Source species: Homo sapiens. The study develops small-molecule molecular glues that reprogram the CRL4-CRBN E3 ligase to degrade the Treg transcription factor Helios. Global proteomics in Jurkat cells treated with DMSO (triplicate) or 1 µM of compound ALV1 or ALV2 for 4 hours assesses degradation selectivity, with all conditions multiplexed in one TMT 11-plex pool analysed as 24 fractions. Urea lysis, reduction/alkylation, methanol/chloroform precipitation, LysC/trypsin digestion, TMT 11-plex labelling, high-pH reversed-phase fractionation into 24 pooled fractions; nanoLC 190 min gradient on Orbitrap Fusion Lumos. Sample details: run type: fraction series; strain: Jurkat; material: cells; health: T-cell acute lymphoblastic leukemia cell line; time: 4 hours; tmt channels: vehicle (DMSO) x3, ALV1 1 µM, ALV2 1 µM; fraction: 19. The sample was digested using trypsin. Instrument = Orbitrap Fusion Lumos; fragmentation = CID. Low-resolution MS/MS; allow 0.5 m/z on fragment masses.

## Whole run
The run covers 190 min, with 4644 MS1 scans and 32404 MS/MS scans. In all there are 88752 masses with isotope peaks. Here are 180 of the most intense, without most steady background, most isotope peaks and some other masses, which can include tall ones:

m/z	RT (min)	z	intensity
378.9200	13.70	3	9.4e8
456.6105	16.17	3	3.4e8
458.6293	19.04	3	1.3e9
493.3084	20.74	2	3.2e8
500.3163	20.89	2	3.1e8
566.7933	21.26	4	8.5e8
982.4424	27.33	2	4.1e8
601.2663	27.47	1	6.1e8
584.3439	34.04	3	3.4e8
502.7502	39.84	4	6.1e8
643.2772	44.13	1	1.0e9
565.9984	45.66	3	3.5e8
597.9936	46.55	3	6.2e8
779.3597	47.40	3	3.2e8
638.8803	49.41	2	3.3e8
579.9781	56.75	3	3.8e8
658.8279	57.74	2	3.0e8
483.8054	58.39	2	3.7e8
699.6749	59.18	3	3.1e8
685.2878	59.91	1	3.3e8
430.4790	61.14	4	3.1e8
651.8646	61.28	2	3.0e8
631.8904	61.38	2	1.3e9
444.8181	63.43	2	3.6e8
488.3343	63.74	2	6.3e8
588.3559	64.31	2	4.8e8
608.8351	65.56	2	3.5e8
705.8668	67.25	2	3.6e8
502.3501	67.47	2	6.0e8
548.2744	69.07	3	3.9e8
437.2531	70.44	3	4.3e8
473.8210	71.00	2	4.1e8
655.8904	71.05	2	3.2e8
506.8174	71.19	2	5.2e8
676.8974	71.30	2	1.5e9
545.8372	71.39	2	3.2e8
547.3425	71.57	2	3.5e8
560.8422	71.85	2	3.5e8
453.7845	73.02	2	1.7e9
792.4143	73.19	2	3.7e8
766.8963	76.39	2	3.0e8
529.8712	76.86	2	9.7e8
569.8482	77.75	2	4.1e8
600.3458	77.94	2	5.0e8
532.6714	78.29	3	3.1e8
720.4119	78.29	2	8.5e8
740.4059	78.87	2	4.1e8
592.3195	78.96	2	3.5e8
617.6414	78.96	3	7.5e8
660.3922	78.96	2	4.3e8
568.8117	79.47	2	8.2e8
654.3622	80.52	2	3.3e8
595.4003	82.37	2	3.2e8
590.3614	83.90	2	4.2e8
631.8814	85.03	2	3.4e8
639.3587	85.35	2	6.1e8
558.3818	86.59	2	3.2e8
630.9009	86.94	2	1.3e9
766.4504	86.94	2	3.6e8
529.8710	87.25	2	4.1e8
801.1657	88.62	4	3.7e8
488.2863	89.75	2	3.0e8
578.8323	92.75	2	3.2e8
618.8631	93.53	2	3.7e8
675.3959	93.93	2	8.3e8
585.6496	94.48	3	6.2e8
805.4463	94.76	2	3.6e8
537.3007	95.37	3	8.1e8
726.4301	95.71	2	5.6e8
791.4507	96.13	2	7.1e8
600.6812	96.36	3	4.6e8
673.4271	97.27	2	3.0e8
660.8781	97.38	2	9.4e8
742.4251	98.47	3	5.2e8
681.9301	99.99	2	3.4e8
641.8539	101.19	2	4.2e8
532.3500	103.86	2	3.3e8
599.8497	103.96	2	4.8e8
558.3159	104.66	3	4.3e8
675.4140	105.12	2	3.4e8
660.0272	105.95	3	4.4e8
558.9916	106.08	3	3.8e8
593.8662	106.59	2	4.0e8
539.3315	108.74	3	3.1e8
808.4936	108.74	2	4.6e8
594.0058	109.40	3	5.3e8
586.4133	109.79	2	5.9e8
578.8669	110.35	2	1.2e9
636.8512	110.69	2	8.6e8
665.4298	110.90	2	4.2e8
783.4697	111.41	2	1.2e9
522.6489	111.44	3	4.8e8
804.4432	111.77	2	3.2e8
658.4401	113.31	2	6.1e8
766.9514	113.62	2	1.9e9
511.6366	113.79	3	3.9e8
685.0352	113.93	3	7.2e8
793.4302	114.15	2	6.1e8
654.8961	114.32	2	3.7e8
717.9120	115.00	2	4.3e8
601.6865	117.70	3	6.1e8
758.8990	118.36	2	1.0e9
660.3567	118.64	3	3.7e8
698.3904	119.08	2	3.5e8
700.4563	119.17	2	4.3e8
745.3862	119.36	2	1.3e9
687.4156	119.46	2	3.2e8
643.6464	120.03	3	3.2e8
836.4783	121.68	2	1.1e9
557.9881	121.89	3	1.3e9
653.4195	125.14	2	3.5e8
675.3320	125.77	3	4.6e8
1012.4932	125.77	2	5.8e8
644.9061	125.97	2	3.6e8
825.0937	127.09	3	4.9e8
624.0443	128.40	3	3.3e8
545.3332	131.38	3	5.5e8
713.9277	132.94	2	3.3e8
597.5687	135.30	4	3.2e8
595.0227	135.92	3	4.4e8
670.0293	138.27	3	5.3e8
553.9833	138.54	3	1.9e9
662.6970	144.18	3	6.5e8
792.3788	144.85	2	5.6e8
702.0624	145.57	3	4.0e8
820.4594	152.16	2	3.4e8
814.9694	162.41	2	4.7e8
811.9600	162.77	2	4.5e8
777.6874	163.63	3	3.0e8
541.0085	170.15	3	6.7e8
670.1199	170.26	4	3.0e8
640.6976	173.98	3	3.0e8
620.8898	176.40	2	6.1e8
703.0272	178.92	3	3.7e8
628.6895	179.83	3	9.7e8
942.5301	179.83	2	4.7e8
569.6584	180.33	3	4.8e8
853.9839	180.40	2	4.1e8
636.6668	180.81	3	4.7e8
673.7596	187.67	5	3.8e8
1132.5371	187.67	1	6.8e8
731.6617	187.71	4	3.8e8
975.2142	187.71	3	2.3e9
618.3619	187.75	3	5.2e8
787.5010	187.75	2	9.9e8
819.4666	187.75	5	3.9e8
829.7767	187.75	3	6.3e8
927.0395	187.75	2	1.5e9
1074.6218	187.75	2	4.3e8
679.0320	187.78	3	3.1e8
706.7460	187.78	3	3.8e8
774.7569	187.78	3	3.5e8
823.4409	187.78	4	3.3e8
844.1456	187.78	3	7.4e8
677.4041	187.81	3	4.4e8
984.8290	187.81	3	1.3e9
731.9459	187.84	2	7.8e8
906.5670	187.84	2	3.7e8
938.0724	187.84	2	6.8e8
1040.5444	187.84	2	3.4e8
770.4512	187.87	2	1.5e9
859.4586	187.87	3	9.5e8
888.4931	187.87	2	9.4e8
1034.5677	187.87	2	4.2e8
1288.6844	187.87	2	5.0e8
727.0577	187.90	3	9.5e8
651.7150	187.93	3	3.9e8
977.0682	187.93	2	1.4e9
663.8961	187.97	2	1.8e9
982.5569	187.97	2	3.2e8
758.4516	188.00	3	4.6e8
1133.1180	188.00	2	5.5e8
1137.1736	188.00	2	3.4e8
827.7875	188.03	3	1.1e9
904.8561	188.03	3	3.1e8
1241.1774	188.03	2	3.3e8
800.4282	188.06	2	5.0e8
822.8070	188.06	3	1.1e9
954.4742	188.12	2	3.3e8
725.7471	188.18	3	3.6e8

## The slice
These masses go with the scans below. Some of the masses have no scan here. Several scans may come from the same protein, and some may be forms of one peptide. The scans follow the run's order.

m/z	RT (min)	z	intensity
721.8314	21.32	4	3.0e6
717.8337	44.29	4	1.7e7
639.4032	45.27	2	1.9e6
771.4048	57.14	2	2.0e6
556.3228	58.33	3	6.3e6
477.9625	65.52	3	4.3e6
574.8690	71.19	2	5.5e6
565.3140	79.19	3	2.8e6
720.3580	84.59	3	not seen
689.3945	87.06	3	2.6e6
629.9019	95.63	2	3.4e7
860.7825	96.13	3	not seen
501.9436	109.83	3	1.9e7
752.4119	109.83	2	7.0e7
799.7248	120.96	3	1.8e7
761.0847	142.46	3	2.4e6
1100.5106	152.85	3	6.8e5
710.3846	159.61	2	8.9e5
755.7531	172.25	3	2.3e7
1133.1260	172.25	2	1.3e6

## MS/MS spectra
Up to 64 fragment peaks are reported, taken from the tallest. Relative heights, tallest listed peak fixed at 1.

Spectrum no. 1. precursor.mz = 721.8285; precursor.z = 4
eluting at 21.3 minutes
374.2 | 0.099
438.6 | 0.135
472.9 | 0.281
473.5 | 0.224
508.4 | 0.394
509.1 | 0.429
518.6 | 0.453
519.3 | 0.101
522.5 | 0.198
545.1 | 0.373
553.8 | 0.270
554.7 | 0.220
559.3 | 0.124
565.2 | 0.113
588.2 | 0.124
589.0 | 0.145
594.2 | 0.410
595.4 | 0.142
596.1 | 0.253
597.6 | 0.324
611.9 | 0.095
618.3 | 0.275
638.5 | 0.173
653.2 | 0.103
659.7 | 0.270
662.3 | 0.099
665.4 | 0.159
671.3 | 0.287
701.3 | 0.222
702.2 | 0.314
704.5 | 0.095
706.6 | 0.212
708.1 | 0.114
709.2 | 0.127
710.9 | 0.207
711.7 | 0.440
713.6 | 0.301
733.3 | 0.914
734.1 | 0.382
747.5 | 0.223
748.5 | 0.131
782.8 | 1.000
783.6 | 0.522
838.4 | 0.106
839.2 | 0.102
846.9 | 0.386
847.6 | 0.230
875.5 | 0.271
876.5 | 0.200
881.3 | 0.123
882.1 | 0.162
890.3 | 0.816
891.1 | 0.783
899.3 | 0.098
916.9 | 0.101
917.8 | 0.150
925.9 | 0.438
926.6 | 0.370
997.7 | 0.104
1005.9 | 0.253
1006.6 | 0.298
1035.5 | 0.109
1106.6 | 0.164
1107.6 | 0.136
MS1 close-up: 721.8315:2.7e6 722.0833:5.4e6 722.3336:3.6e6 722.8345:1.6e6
Peptide matches:
1) (+229.16)-WSDEQC(+57.02)ASQVM(+15.99)QTGQQHPQTHR (90%)
From: Dedicator of cytokinesis protein 2 (DOCK2, Q92608)
What each peak is:
- 618.3: b3+
- 638.5: y5+
- 659.7: y11++
- 713.6: y18+++
- 733.3: y12++
- 747.5: b4+
- 748.5: b4+ 13C
- 782.8: y13++
- 846.9: y14++
- 875.5: b5+
- 890.3: y15++
- 925.9: y16++
- 1035.5: b6+
- 1106.6: b7+
- 1107.6: b7+ 13C

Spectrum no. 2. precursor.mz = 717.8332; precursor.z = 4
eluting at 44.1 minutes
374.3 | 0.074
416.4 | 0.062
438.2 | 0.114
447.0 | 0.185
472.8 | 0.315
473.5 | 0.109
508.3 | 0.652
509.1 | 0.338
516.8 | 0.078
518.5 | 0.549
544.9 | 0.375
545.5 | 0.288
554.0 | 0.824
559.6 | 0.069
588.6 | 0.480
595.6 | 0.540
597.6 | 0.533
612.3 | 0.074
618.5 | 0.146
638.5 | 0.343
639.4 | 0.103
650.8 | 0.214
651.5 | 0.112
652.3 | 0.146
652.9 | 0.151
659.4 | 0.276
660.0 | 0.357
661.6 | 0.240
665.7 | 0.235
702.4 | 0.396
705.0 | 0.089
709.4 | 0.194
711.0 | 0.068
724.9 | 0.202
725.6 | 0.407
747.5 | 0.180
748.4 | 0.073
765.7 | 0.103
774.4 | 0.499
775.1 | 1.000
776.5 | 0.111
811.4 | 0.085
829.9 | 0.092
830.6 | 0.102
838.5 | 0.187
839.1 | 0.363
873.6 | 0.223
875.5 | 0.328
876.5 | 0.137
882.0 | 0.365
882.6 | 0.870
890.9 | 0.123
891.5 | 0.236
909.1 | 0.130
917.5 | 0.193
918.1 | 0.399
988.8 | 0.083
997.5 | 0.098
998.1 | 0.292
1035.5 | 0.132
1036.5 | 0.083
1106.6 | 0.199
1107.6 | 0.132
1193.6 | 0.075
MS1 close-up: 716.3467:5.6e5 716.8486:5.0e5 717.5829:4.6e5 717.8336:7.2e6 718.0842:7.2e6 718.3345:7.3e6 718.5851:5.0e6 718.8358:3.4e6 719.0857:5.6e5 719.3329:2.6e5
Against scan 1, this peptide measures about 15.98 Da lighter. The peaks in common include that scan's b3+, b4+, b5+, b6+, b7+, y5+ and y11++. Moved by the same mass, divided by the ion's charge: scan 1's y12++ to 724.9, y13++ to 774.4, y14++ to 838.5, y16++ to 917.5.
Peptide matches:
1) (+229.16)-WSDEQC(+57.02)ASQVMQTGQQHPQTHR (99%)
From: Dedicator of cytokinesis protein 2 (DOCK2, Q92608)
What each peak is:
- 374.3: b4++
- 416.4: b1+
- 559.6: y14+++
- 588.6: y15+++
- 595.6: y10++
- 612.3: y16+++
- 618.5: b3+
- 638.5: y5+
- 639.4: y5+ 13C
- 659.4: y11++
- 665.7: y17+++
- 711.0: b10++
- 724.9: y12++
- 747.5: b4+
- 748.4: b4+ 13C
- 774.4: y13++
- 776.5: b11++
- 838.5: y14++
- 875.5: b5+
- 876.5: b5+ 13C
- 882.0: y15++ or b13-H2O++
- 890.9: b13++
- 917.5: y16++
- 997.5: y17++
- 1035.5: b6+
- 1036.5: b6+ 13C
- 1106.6: b7+
- 1107.6: b7+ 13C
- 1193.6: b8+

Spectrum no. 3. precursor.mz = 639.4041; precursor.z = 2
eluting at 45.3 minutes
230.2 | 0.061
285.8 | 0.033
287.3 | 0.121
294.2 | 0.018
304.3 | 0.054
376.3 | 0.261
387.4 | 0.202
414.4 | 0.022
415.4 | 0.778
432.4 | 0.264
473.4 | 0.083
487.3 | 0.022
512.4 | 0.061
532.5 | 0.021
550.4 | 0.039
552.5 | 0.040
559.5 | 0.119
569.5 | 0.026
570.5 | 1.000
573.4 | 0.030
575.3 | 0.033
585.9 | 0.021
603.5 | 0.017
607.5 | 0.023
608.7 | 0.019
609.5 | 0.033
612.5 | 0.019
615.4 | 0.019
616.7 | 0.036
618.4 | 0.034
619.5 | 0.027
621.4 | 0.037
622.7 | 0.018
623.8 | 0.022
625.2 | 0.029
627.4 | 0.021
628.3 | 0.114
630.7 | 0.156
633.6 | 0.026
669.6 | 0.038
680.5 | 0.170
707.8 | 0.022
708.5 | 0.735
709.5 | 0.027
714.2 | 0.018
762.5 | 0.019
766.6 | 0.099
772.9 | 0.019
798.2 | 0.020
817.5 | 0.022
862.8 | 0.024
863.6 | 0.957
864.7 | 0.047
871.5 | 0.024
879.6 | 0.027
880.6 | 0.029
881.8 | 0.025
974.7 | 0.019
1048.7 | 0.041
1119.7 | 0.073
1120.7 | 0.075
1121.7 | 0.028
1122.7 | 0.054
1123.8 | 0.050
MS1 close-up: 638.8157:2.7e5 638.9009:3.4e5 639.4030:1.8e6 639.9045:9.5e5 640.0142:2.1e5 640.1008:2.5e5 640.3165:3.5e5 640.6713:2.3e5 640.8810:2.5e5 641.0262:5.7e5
Peptide matches:
1) (+229.16)-GQPPVPPK(+229.16) (99%)
From: Arf-GAP with coiled-coil, ANK repeat and PH domain-containing protein 1 (ACAP1, Q15027)
What each peak is:
- 287.3: b1+
- 376.3: y1+
- 387.4: a2+
- 415.4: b2+
- 432.4: y6++
- 473.4: y2+
- 512.4: b3+
- 552.5: y3-H2O+
- 570.5: y3+
- 609.5: b4+
- 630.7: parent-H2O++
- 669.6: y4+
- 680.5: a5+
- 708.5: b5+
- 709.5: b5+ 13C
- 766.6: y5+
- 863.6: y6+
- 864.7: y6+ 13C
- 974.7: y7-NH3+

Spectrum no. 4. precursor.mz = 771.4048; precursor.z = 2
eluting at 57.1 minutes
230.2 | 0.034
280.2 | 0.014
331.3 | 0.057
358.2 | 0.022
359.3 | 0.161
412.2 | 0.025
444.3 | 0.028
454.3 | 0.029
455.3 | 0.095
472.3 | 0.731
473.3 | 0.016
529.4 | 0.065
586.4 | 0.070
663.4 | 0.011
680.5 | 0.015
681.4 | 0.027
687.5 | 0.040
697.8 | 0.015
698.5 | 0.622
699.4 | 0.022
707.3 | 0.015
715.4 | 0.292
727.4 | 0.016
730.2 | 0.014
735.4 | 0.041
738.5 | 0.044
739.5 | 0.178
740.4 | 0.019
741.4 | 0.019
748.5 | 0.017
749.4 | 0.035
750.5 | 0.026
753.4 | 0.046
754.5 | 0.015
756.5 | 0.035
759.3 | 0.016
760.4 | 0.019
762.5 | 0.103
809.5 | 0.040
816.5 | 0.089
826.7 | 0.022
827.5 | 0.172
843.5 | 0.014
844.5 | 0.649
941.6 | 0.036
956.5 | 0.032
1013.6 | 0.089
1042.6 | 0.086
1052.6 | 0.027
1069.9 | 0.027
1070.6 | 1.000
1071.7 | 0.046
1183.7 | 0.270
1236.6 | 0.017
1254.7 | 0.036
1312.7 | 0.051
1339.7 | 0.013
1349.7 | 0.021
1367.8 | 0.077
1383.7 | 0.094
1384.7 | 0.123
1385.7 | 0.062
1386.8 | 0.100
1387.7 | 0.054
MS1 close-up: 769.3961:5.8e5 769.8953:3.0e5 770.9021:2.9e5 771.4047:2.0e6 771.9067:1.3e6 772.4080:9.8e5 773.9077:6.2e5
Peptide matches:
1) (+229.16)-ELGGEEPEPSLR (99%)
From: Arf-GAP with coiled-coil, ANK repeat and PH domain-containing protein 1 (ACAP1, Q15027)
What each peak is:
- 331.3: a1+
- 358.2: y3-NH3+
- 359.3: b1+
- 444.3: a2+
- 455.3: y4-NH3+ or b2-NH3+
- 472.3: y4+ or b2+
- 529.4: b3+
- 586.4: b4+
- 680.5: y6-H2O+
- 681.4: y6-NH3+
- 687.5: a5+
- 698.5: y6+
- 699.4: y6+ 13C
- 715.4: b5+
- 762.5: parent-H2O++
- 809.5: y7-H2O+
- 816.5: a6+
- 827.5: y7+
- 844.5: b6+
- 941.6: b7+
- 956.5: y8+
- 1013.6: y9+
- 1042.6: a8+
- 1070.6: y10+
- 1071.7: y10+ 13C
- 1183.7: y11+
- 1254.7: b10+
- 1349.7: b11-H2O+
- 1367.8: b11+

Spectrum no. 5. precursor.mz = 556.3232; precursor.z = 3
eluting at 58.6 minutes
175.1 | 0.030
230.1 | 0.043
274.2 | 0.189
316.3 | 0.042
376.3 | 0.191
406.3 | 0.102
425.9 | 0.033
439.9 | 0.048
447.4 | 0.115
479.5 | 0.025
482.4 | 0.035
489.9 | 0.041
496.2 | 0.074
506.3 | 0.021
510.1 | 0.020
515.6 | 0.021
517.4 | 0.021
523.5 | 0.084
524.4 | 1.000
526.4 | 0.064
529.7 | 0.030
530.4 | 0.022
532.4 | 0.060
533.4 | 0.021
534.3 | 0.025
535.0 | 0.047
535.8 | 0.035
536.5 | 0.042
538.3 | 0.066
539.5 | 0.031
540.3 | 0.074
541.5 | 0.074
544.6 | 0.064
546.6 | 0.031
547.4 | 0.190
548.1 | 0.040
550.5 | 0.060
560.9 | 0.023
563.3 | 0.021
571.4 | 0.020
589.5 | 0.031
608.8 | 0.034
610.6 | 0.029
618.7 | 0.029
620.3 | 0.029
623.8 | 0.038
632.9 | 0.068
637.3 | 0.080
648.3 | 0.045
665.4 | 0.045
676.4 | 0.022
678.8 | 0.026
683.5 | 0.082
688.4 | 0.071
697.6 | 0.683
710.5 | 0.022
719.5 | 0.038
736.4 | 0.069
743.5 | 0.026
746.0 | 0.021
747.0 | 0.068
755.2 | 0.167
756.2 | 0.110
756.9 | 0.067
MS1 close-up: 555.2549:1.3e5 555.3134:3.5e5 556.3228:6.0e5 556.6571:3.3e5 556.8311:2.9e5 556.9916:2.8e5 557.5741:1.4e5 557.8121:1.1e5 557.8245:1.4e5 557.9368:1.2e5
Peptide matches:
1) (+229.16)-K(+229.16)GSFLEGSEVR (99%)
From: Eukaryotic translation initiation factor 2D (EIF2D, P41214)
What each peak is:
- 175.1: y1+
- 274.2: y2+
- 547.4: y5+
- 676.4: y6+
- 697.6: b9++

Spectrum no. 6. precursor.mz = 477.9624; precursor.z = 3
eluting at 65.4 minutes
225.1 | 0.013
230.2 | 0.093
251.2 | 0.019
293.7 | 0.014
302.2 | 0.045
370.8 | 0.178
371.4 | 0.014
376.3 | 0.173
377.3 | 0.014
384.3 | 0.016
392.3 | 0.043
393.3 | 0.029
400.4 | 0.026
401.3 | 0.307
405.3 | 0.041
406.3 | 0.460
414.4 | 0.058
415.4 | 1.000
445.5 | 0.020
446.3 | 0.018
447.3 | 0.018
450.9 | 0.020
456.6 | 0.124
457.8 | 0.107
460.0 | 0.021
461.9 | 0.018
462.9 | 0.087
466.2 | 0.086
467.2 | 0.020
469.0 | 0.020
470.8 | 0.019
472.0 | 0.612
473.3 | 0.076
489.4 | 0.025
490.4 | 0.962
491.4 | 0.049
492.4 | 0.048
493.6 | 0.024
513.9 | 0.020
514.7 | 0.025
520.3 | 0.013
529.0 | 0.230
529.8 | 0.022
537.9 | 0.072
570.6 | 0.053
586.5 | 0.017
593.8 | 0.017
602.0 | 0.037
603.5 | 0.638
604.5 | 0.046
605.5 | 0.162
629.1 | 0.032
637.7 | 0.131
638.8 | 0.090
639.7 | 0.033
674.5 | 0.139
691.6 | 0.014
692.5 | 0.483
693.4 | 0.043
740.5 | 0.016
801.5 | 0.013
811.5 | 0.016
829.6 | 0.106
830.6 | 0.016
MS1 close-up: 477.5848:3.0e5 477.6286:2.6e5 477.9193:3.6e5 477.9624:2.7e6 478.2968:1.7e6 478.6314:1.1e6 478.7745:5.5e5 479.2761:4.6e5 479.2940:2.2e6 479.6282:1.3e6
Peptide matches:
1) (+229.16)-YVISHLNK(+229.16) (99%)
From: Rho GTPase-activating protein 35 (ARHGAP35, Q9NRY4)
What each peak is:
- 302.2: y3++
- 370.8: y4++
- 376.3: y1+
- 377.3: y1+ 13C
- 406.3: b5-H2O++
- 414.4: y5++
- 415.4: b5++
- 462.9: b6-H2O++
- 473.3: y2-NH3+
- 490.4: y2+
- 491.4: y2+ 13C
- 529.0: b7++
- 603.5: y3+
- 604.5: y3+ 13C
- 605.5: b3+
- 674.5: b4-H2O+
- 692.5: b4+
- 693.4: b4+ 13C
- 740.5: y4+
- 829.6: b5+
- 830.6: b5+ 13C

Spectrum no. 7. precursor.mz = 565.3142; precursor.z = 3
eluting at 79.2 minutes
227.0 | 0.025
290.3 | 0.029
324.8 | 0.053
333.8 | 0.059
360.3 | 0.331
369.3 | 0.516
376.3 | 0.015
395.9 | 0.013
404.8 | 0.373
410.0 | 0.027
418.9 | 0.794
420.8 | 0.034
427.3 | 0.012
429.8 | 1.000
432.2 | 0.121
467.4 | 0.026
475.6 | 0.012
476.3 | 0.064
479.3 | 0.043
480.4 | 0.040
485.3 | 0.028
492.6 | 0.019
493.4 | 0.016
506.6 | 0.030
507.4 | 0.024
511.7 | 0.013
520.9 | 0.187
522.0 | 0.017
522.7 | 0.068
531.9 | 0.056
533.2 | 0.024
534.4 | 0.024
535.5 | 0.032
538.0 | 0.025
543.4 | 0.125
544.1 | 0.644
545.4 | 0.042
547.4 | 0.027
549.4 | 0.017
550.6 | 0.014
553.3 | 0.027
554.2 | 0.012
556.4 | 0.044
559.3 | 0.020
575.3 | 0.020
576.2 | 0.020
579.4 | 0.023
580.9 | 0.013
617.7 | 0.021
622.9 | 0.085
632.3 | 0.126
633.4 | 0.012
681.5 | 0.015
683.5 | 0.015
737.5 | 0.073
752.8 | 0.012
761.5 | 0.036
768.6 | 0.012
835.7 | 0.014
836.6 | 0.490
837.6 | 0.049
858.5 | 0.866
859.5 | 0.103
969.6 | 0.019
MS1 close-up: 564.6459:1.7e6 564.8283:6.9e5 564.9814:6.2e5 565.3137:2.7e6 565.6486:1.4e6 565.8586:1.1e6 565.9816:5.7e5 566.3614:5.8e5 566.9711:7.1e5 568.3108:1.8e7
Peptide matches:
1) (+229.16)-LHVSAVPESLPC(+57.02)R (99%)
From: Origin recognition complex subunit 1 (ORC1, Q13415)
What each peak is:
- 290.3: b3++
- 333.8: b4++
- 369.3: b5++
- 418.9: b6++
- 429.8: y7++
- 432.2: y3+
- 467.4: b7++
- 479.3: y8++
- 531.9: b8++
- 545.4: y4+
- 575.3: b9++
- 579.4: b3+
- 622.9: b10-H2O++
- 632.3: y5+
- 633.4: y5+ 13C
- 737.5: b5+
- 761.5: y6+
- 836.6: b6+
- 837.6: b6+ 13C
- 858.5: y7+
- 859.5: y7+ 13C

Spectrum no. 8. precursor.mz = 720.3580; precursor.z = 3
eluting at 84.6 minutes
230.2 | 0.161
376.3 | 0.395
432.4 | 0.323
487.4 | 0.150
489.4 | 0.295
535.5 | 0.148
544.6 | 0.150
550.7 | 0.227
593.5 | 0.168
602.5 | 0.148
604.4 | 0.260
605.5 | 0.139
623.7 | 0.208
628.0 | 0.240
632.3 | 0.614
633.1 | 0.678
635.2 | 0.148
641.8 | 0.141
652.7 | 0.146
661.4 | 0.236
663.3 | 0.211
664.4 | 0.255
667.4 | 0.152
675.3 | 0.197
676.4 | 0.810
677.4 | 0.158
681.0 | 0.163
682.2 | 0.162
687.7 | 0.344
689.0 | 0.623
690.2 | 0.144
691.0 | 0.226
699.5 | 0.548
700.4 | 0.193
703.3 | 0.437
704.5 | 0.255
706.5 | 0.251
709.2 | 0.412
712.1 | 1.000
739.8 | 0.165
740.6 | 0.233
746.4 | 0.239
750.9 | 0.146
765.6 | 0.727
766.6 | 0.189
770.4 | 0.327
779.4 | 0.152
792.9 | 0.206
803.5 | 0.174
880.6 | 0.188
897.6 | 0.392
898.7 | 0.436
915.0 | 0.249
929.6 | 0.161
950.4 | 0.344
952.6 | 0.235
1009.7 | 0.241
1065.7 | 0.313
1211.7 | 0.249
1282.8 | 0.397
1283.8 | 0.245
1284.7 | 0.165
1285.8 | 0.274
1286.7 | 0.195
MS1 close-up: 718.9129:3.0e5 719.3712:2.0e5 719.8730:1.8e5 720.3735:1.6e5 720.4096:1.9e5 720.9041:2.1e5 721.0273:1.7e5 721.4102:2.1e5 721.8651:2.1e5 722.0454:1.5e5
Peptide matches: unidentified

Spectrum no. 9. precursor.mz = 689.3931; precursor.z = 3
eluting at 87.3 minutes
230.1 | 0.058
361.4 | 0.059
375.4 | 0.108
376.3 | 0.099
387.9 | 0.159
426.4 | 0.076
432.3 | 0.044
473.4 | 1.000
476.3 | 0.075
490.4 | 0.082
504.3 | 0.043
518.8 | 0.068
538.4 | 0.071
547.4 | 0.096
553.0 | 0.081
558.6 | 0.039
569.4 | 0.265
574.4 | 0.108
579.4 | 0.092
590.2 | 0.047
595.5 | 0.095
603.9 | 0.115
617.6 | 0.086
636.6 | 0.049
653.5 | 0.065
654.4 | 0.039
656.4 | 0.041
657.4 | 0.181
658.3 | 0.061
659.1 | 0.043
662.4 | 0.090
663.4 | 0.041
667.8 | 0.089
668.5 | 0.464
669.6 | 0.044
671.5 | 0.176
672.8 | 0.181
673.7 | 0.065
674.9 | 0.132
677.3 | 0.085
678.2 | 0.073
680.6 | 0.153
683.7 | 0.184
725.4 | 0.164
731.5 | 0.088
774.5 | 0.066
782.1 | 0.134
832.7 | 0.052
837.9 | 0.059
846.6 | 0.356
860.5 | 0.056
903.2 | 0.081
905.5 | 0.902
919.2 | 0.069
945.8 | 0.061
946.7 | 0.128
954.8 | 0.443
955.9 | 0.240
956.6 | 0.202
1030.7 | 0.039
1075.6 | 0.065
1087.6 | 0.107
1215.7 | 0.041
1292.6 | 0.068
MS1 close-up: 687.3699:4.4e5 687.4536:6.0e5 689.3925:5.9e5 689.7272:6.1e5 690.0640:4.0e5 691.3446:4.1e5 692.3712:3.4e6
Peptide matches:
1) (+229.16)-K(+229.16)YTQGGLENLELSR (99%)
From: ER membrane protein complex subunit 2 (EMC2, Q15006)
What each peak is:
- 426.4: b3++
- 490.4: b4++
- 504.3: y4+
- 518.8: b5++
- 547.4: b6++
- 603.9: b7++
- 668.5: b8++
- 683.7: parent-H2O+++
- 725.4: b9++
- 731.5: y6+
- 782.1: b10++
- 846.6: b11++
- 860.5: y7+
- 903.2: b12++
- 946.7: b13++
- 1030.7: y9+
- 1075.6: b6-H2O+
- 1087.6: y10+
- 1215.7: y11+

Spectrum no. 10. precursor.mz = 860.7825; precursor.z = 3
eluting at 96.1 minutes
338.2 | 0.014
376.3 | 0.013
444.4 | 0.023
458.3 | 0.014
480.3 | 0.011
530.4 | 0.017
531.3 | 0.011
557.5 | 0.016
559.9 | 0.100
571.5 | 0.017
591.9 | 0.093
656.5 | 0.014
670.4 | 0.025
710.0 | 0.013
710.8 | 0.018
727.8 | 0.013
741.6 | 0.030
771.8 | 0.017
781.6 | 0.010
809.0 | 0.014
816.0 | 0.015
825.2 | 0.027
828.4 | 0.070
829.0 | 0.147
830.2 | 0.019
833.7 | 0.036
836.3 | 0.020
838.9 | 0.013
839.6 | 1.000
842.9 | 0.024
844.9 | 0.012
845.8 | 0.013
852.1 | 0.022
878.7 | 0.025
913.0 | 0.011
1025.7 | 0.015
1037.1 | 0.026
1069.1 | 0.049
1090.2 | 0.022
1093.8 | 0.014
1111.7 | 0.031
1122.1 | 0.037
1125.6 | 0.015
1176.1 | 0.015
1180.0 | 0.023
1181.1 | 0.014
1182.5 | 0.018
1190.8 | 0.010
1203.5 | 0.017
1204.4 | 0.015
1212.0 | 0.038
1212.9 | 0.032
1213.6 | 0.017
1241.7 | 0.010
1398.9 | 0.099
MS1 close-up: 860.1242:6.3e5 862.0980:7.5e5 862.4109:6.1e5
Peptide matches:
1) (+229.16)-TLPNAIC(+57.02)VGAGDK(+229.16)PM(+15.99)NEYR (90%)
From: Dedicator of cytokinesis protein 2 (DOCK2, Q92608)
What each peak is:
- 444.4: b2+
- 591.9: y7++
- 839.6: b6+
- 878.7: b13++
- 1069.1: y17++
- 1122.1: b17++
- 1398.9: b12+

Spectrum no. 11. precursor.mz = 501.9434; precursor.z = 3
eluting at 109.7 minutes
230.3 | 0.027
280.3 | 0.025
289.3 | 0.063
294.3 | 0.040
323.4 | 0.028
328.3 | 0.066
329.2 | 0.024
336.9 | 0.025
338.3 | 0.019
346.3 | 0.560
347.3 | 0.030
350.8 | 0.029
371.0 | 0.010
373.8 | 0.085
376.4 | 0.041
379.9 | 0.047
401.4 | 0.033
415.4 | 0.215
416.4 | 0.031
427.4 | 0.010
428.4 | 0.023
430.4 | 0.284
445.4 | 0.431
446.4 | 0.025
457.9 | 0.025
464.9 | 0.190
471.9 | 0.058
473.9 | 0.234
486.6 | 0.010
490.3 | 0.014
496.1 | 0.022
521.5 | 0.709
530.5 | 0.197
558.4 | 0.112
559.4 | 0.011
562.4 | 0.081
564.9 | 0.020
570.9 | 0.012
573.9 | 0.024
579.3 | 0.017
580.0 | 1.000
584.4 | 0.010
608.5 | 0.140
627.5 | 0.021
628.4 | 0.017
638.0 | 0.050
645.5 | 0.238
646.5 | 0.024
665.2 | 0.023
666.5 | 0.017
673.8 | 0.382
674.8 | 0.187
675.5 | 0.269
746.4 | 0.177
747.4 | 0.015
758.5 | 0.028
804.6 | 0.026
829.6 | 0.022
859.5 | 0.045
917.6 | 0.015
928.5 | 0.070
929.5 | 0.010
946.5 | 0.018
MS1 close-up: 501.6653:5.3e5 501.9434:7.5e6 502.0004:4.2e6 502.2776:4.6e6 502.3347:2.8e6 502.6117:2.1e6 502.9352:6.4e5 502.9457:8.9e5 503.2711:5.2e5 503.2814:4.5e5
Peptide matches:
1) (+229.16)-GDLC(+57.02)AISLVGNR (98%)
From: Eukaryotic translation initiation factor 2D (EIF2D, P41214)
What each peak is:
- 289.3: y2+
- 323.4: y6++
- 328.3: y3-H2O+
- 346.3: y3+
- 373.8: b5++
- 379.9: y7++
- 415.4: y8++
- 428.4: y4-NH3+
- 430.4: b6++
- 445.4: y4+
- 446.4: y4+ 13C
- 464.9: b7-H2O++
- 473.9: b7++
- 521.5: b8-H2O++
- 530.5: b8++
- 558.4: y5+
- 559.4: y5+ 13C
- 580.0: b9++
- 608.5: b10++
- 627.5: y6-H2O+
- 645.5: y6+
- 646.5: y6+ 13C
- 675.5: b4+
- 746.4: b5+
- 747.4: b5+ 13C
- 758.5: y7+
- 829.6: y8+
- 859.5: b6+
- 928.5: b7-H2O+
- 929.5: b7-H2O+ 13C

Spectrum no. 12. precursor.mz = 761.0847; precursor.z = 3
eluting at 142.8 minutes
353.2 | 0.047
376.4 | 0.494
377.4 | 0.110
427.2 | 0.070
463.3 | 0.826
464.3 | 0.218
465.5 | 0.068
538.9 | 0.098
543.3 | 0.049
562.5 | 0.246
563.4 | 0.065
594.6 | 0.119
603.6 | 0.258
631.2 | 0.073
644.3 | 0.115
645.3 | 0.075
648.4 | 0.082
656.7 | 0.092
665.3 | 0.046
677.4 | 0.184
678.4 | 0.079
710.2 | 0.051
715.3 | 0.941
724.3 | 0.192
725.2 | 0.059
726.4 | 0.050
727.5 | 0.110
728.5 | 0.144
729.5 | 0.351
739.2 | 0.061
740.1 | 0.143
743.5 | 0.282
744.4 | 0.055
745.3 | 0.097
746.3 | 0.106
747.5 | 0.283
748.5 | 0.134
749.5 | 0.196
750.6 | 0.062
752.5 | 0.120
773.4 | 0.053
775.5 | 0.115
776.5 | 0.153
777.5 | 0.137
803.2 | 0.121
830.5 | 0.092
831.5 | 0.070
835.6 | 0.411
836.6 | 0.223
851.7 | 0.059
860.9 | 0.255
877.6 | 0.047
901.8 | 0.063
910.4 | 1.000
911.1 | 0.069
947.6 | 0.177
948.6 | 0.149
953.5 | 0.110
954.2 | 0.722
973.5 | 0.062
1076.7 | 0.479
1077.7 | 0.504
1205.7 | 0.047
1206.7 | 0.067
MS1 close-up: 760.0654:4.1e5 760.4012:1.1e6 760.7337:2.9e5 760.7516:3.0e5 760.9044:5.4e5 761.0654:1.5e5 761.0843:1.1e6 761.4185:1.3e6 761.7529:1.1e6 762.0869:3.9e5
Peptide matches:
1) (+229.16)-M(+15.99)GTLVSLEPSSVASDVSK(+229.16) (99%)
From: Proteasome assembly chaperone 3 (PSMG3, Q9BT73)
What each peak is:
- 376.4: y1+
- 463.3: y2+
- 464.3: y2+ 13C
- 538.9: b8++
- 562.5: y3+
- 563.4: y3+ 13C
- 594.6: y10-H2O++
- 603.6: y10++
- 631.2: b10++
- 648.4: b4+
- 677.4: y4+
- 678.4: y4+ 13C
- 715.3: b12-H2O++
- 724.3: b12++ or y12++
- 729.5: b5-H2O+
- 747.5: b5+
- 748.5: b5+ 13C
- 803.2: b14++
- 835.6: y6+
- 836.6: y6+ 13C
- 851.7: b15-H2O++
- 860.9: b15++
- 910.4: b16++
- 947.6: b7+
- 953.5: b17++ or y17++
- 1076.7: b8+
- 1205.7: y10+

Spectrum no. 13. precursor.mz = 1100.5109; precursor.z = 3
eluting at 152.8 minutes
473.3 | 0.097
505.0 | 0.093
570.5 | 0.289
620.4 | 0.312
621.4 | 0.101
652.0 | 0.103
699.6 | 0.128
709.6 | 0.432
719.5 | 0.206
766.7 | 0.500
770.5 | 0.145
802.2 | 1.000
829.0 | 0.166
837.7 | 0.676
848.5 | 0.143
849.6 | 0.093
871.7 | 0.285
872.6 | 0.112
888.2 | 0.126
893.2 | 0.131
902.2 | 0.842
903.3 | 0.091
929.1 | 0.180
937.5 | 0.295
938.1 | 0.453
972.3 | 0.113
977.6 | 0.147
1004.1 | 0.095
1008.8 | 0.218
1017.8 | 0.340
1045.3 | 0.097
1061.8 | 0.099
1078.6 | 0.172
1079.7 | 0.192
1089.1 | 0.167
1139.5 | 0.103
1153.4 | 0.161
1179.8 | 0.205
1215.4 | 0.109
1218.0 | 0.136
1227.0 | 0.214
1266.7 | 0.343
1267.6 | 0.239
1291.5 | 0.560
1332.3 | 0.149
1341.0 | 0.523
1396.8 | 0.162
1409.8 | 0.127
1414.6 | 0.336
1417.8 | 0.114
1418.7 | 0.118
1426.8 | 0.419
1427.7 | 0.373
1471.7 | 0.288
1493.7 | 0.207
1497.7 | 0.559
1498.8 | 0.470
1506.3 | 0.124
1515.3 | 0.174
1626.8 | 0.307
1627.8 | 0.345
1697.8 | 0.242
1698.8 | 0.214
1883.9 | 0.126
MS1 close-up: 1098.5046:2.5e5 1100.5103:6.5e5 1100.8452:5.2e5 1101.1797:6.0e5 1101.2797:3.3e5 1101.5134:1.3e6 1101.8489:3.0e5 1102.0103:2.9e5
Peptide matches:
1) (+229.16)-NIIEATHMYDNAAEAC(+57.02)STTEEVFNSPR (99%)
From: Rho GTPase-activating protein 35 (ARHGAP35, Q9NRY4)
What each peak is:
- 473.3: y4+
- 505.0: b7++
- 570.5: b3+
- 620.4: y5+
- 621.4: y5+ 13C
- 652.0: b9++
- 699.6: b4+
- 709.6: b10++
- 719.5: y6+
- 766.7: b11++
- 770.5: b5+
- 802.2: b12++
- 837.7: b13++
- 848.5: y7+
- 871.7: b6+
- 872.6: b6+ 13C
- 893.2: b14-H2O++
- 902.2: b14++
- 937.5: b15++
- 977.6: y8+
- 1008.8: b7+ or b16-H2O++
- 1017.8: b16++
- 1078.6: y9+
- 1179.8: y10+
- 1215.4: y21++
- 1227.0: b20++
- 1266.7: y11+
- 1267.6: y11+ 13C
- 1291.5: b21++
- 1341.0: b22++
- 1409.8: y12-NH3+
- 1414.6: b23++
- 1417.8: b10+
- 1418.7: b10+ 13C
- 1426.8: y12+
- 1427.7: y12+ 13C
- 1497.7: y13+
- 1498.8: y13+ 13C
- 1626.8: y14+
- 1627.8: y14+ 13C
- 1697.8: y15+
- 1698.8: y15+ 13C

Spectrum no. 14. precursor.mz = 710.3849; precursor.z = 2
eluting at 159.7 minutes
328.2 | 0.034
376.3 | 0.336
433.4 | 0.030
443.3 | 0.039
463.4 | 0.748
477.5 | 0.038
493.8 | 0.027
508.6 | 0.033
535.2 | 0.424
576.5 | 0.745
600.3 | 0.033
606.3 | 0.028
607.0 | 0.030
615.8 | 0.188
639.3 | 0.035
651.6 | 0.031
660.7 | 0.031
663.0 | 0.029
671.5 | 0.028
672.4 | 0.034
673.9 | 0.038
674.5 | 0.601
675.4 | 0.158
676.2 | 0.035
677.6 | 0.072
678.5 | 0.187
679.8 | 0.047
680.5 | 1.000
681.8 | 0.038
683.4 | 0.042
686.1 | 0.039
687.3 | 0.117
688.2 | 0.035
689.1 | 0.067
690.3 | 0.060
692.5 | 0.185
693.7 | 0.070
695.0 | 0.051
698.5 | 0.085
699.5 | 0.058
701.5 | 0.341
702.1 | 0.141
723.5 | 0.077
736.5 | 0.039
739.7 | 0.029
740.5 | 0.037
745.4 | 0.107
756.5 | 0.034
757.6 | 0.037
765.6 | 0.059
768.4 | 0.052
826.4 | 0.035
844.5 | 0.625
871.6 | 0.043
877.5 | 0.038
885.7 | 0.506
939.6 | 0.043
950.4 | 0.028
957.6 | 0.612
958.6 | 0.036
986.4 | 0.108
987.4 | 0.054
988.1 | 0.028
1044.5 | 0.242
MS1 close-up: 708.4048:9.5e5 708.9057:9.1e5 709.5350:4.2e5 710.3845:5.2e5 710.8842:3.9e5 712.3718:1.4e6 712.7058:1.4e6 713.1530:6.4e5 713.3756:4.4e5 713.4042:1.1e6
Peptide matches:
1) (+42.01)-M(+15.99)EDTPLVISK(+229.16) (99%)
From: Proteasome assembly chaperone 3 (PSMG3, Q9BT73)
What each peak is:
- 376.3: y1+
- 443.3: y6++
- 463.4: y2+
- 535.2: b4+
- 576.5: y3+
- 615.8: y9++
- 701.5: parent-H2O++
- 745.4: b6+
- 826.4: b7-H2O+
- 844.5: b7+
- 885.7: y6+
- 939.6: b8-H2O+
- 957.6: b8+
- 958.6: b8+ 13C
- 1044.5: b9+

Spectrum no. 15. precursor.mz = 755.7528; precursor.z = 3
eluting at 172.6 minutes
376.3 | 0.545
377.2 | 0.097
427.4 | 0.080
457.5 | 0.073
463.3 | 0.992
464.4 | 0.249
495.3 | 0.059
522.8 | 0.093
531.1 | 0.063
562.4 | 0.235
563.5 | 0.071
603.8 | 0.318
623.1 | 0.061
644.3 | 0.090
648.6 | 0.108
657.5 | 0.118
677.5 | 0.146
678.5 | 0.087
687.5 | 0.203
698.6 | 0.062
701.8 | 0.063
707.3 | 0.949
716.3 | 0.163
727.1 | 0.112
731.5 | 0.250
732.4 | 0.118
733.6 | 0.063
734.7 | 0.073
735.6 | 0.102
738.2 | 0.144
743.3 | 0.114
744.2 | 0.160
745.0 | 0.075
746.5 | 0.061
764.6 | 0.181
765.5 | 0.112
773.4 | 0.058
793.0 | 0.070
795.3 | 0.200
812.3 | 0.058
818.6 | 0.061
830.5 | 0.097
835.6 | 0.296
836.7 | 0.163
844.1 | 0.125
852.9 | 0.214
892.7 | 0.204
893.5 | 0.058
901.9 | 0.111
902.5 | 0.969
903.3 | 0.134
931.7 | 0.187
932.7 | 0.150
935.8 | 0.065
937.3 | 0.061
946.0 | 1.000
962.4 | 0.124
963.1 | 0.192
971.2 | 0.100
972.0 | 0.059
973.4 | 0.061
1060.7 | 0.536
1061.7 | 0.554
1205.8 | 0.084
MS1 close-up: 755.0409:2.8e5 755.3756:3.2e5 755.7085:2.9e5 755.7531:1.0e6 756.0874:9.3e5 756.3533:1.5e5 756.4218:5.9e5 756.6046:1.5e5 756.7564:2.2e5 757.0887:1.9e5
Against scan 12, the neutral mass is about 16.00 Da lighter. Shared peaks include that scan's y1+, y2+, y3+, y4+, y6+, y10+ and y10++. Shifted by that mass, divided by the ion's charge: that scan's b5+ to 731.5, b7+ to 931.7, b8+ to 1060.7, b10++ to 623.1, b14++ to 795.3.
Peptide matches:
1) (+229.16)-MGTLVSLEPSSVASDVSK(+229.16) (99%)
From: Proteasome assembly chaperone 3 (PSMG3, Q9BT73)
What each peak is:
- 376.3: y1+
- 377.2: y1+ 13C
- 463.3: y2+
- 464.4: y2+ 13C
- 562.4: y3+
- 563.5: y3+ 13C
- 603.8: y10++
- 623.1: b10++
- 657.5: b11-H2O++
- 677.5: y4+
- 731.5: b5+
- 732.4: b5+ 13C
- 746.5: y5-H2O+
- 764.6: y5+
- 765.5: y5+ 13C
- 795.3: b14++
- 818.6: b6+
- 835.6: y6+
- 836.7: y6+ 13C
- 901.9: b16++
- 931.7: b7+
- 946.0: b17++
- 1060.7: b8+
- 1205.8: y10+

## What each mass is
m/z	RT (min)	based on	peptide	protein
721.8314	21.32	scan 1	(+229.16)-WSDEQC(+57.02)ASQVM(+15.99)QTGQQHPQTHR	DOCK2
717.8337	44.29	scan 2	(+229.16)-WSDEQC(+57.02)ASQVMQTGQQHPQTHR	DOCK2
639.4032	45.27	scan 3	(+229.16)-GQPPVPPK(+229.16)	ACAP1
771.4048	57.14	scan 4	(+229.16)-ELGGEEPEPSLR	ACAP1
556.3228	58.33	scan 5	(+229.16)-K(+229.16)GSFLEGSEVR	EIF2D
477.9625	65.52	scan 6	(+229.16)-YVISHLNK(+229.16)	ARHGAP35
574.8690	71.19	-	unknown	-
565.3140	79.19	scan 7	(+229.16)-LHVSAVPESLPC(+57.02)R	ORC1
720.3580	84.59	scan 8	unknown	-
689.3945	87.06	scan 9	(+229.16)-K(+229.16)YTQGGLENLELSR	EMC2
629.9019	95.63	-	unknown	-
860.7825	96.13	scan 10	(+229.16)-TLPNAIC(+57.02)VGAGDK(+229.16)PM(+15.99)NEYR	DOCK2
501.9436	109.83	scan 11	(+229.16)-GDLC(+57.02)AISLVGNR	EIF2D
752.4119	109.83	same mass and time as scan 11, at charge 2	(+229.16)-GDLC(+57.02)AISLVGNR	EIF2D
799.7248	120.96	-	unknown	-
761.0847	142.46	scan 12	(+229.16)-M(+15.99)GTLVSLEPSSVASDVSK(+229.16)	PSMG3
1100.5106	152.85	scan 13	(+229.16)-NIIEATHMYDNAAEAC(+57.02)STTEEVFNSPR	ARHGAP35
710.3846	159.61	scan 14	(+42.01)-M(+15.99)EDTPLVISK(+229.16)	PSMG3
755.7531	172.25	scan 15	(+229.16)-MGTLVSLEPSSVASDVSK(+229.16)	PSMG3
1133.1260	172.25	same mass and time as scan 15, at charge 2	(+229.16)-MGTLVSLEPSSVASDVSK(+229.16)	PSMG3

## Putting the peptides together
- Scans 1, 2 and 10: 2 peptides of Dedicator of cytokinesis protein 2 (DOCK2, Q92608). These scans cover residues 459-477 and 1253-1274 of its 1830 residues.
- Scans 3 and 4: 2 peptides of Arf-GAP with coiled-coil, ANK repeat and PH domain-containing protein 1 (ACAP1, Q15027). These scans cover residues 249-260 and 538-545 of its 740 residues.
- Scans 5 and 11: 2 peptides of Eukaryotic translation initiation factor 2D (EIF2D, P41214). These scans cover residues 130-141 and 402-412 of its 584 residues.
- Scans 6 and 13: 2 peptides of Rho GTPase-activating protein 35 (ARHGAP35, Q9NRY4). These scans cover residues 946-972 and 1374-1381 of its 1499 residues.
- Scans 12, 14 and 15: 2 peptides of Proteasome assembly chaperone 3 (PSMG3, Q9BT73). These scans cover residues 1-10 and 42-59 of its 122 residues.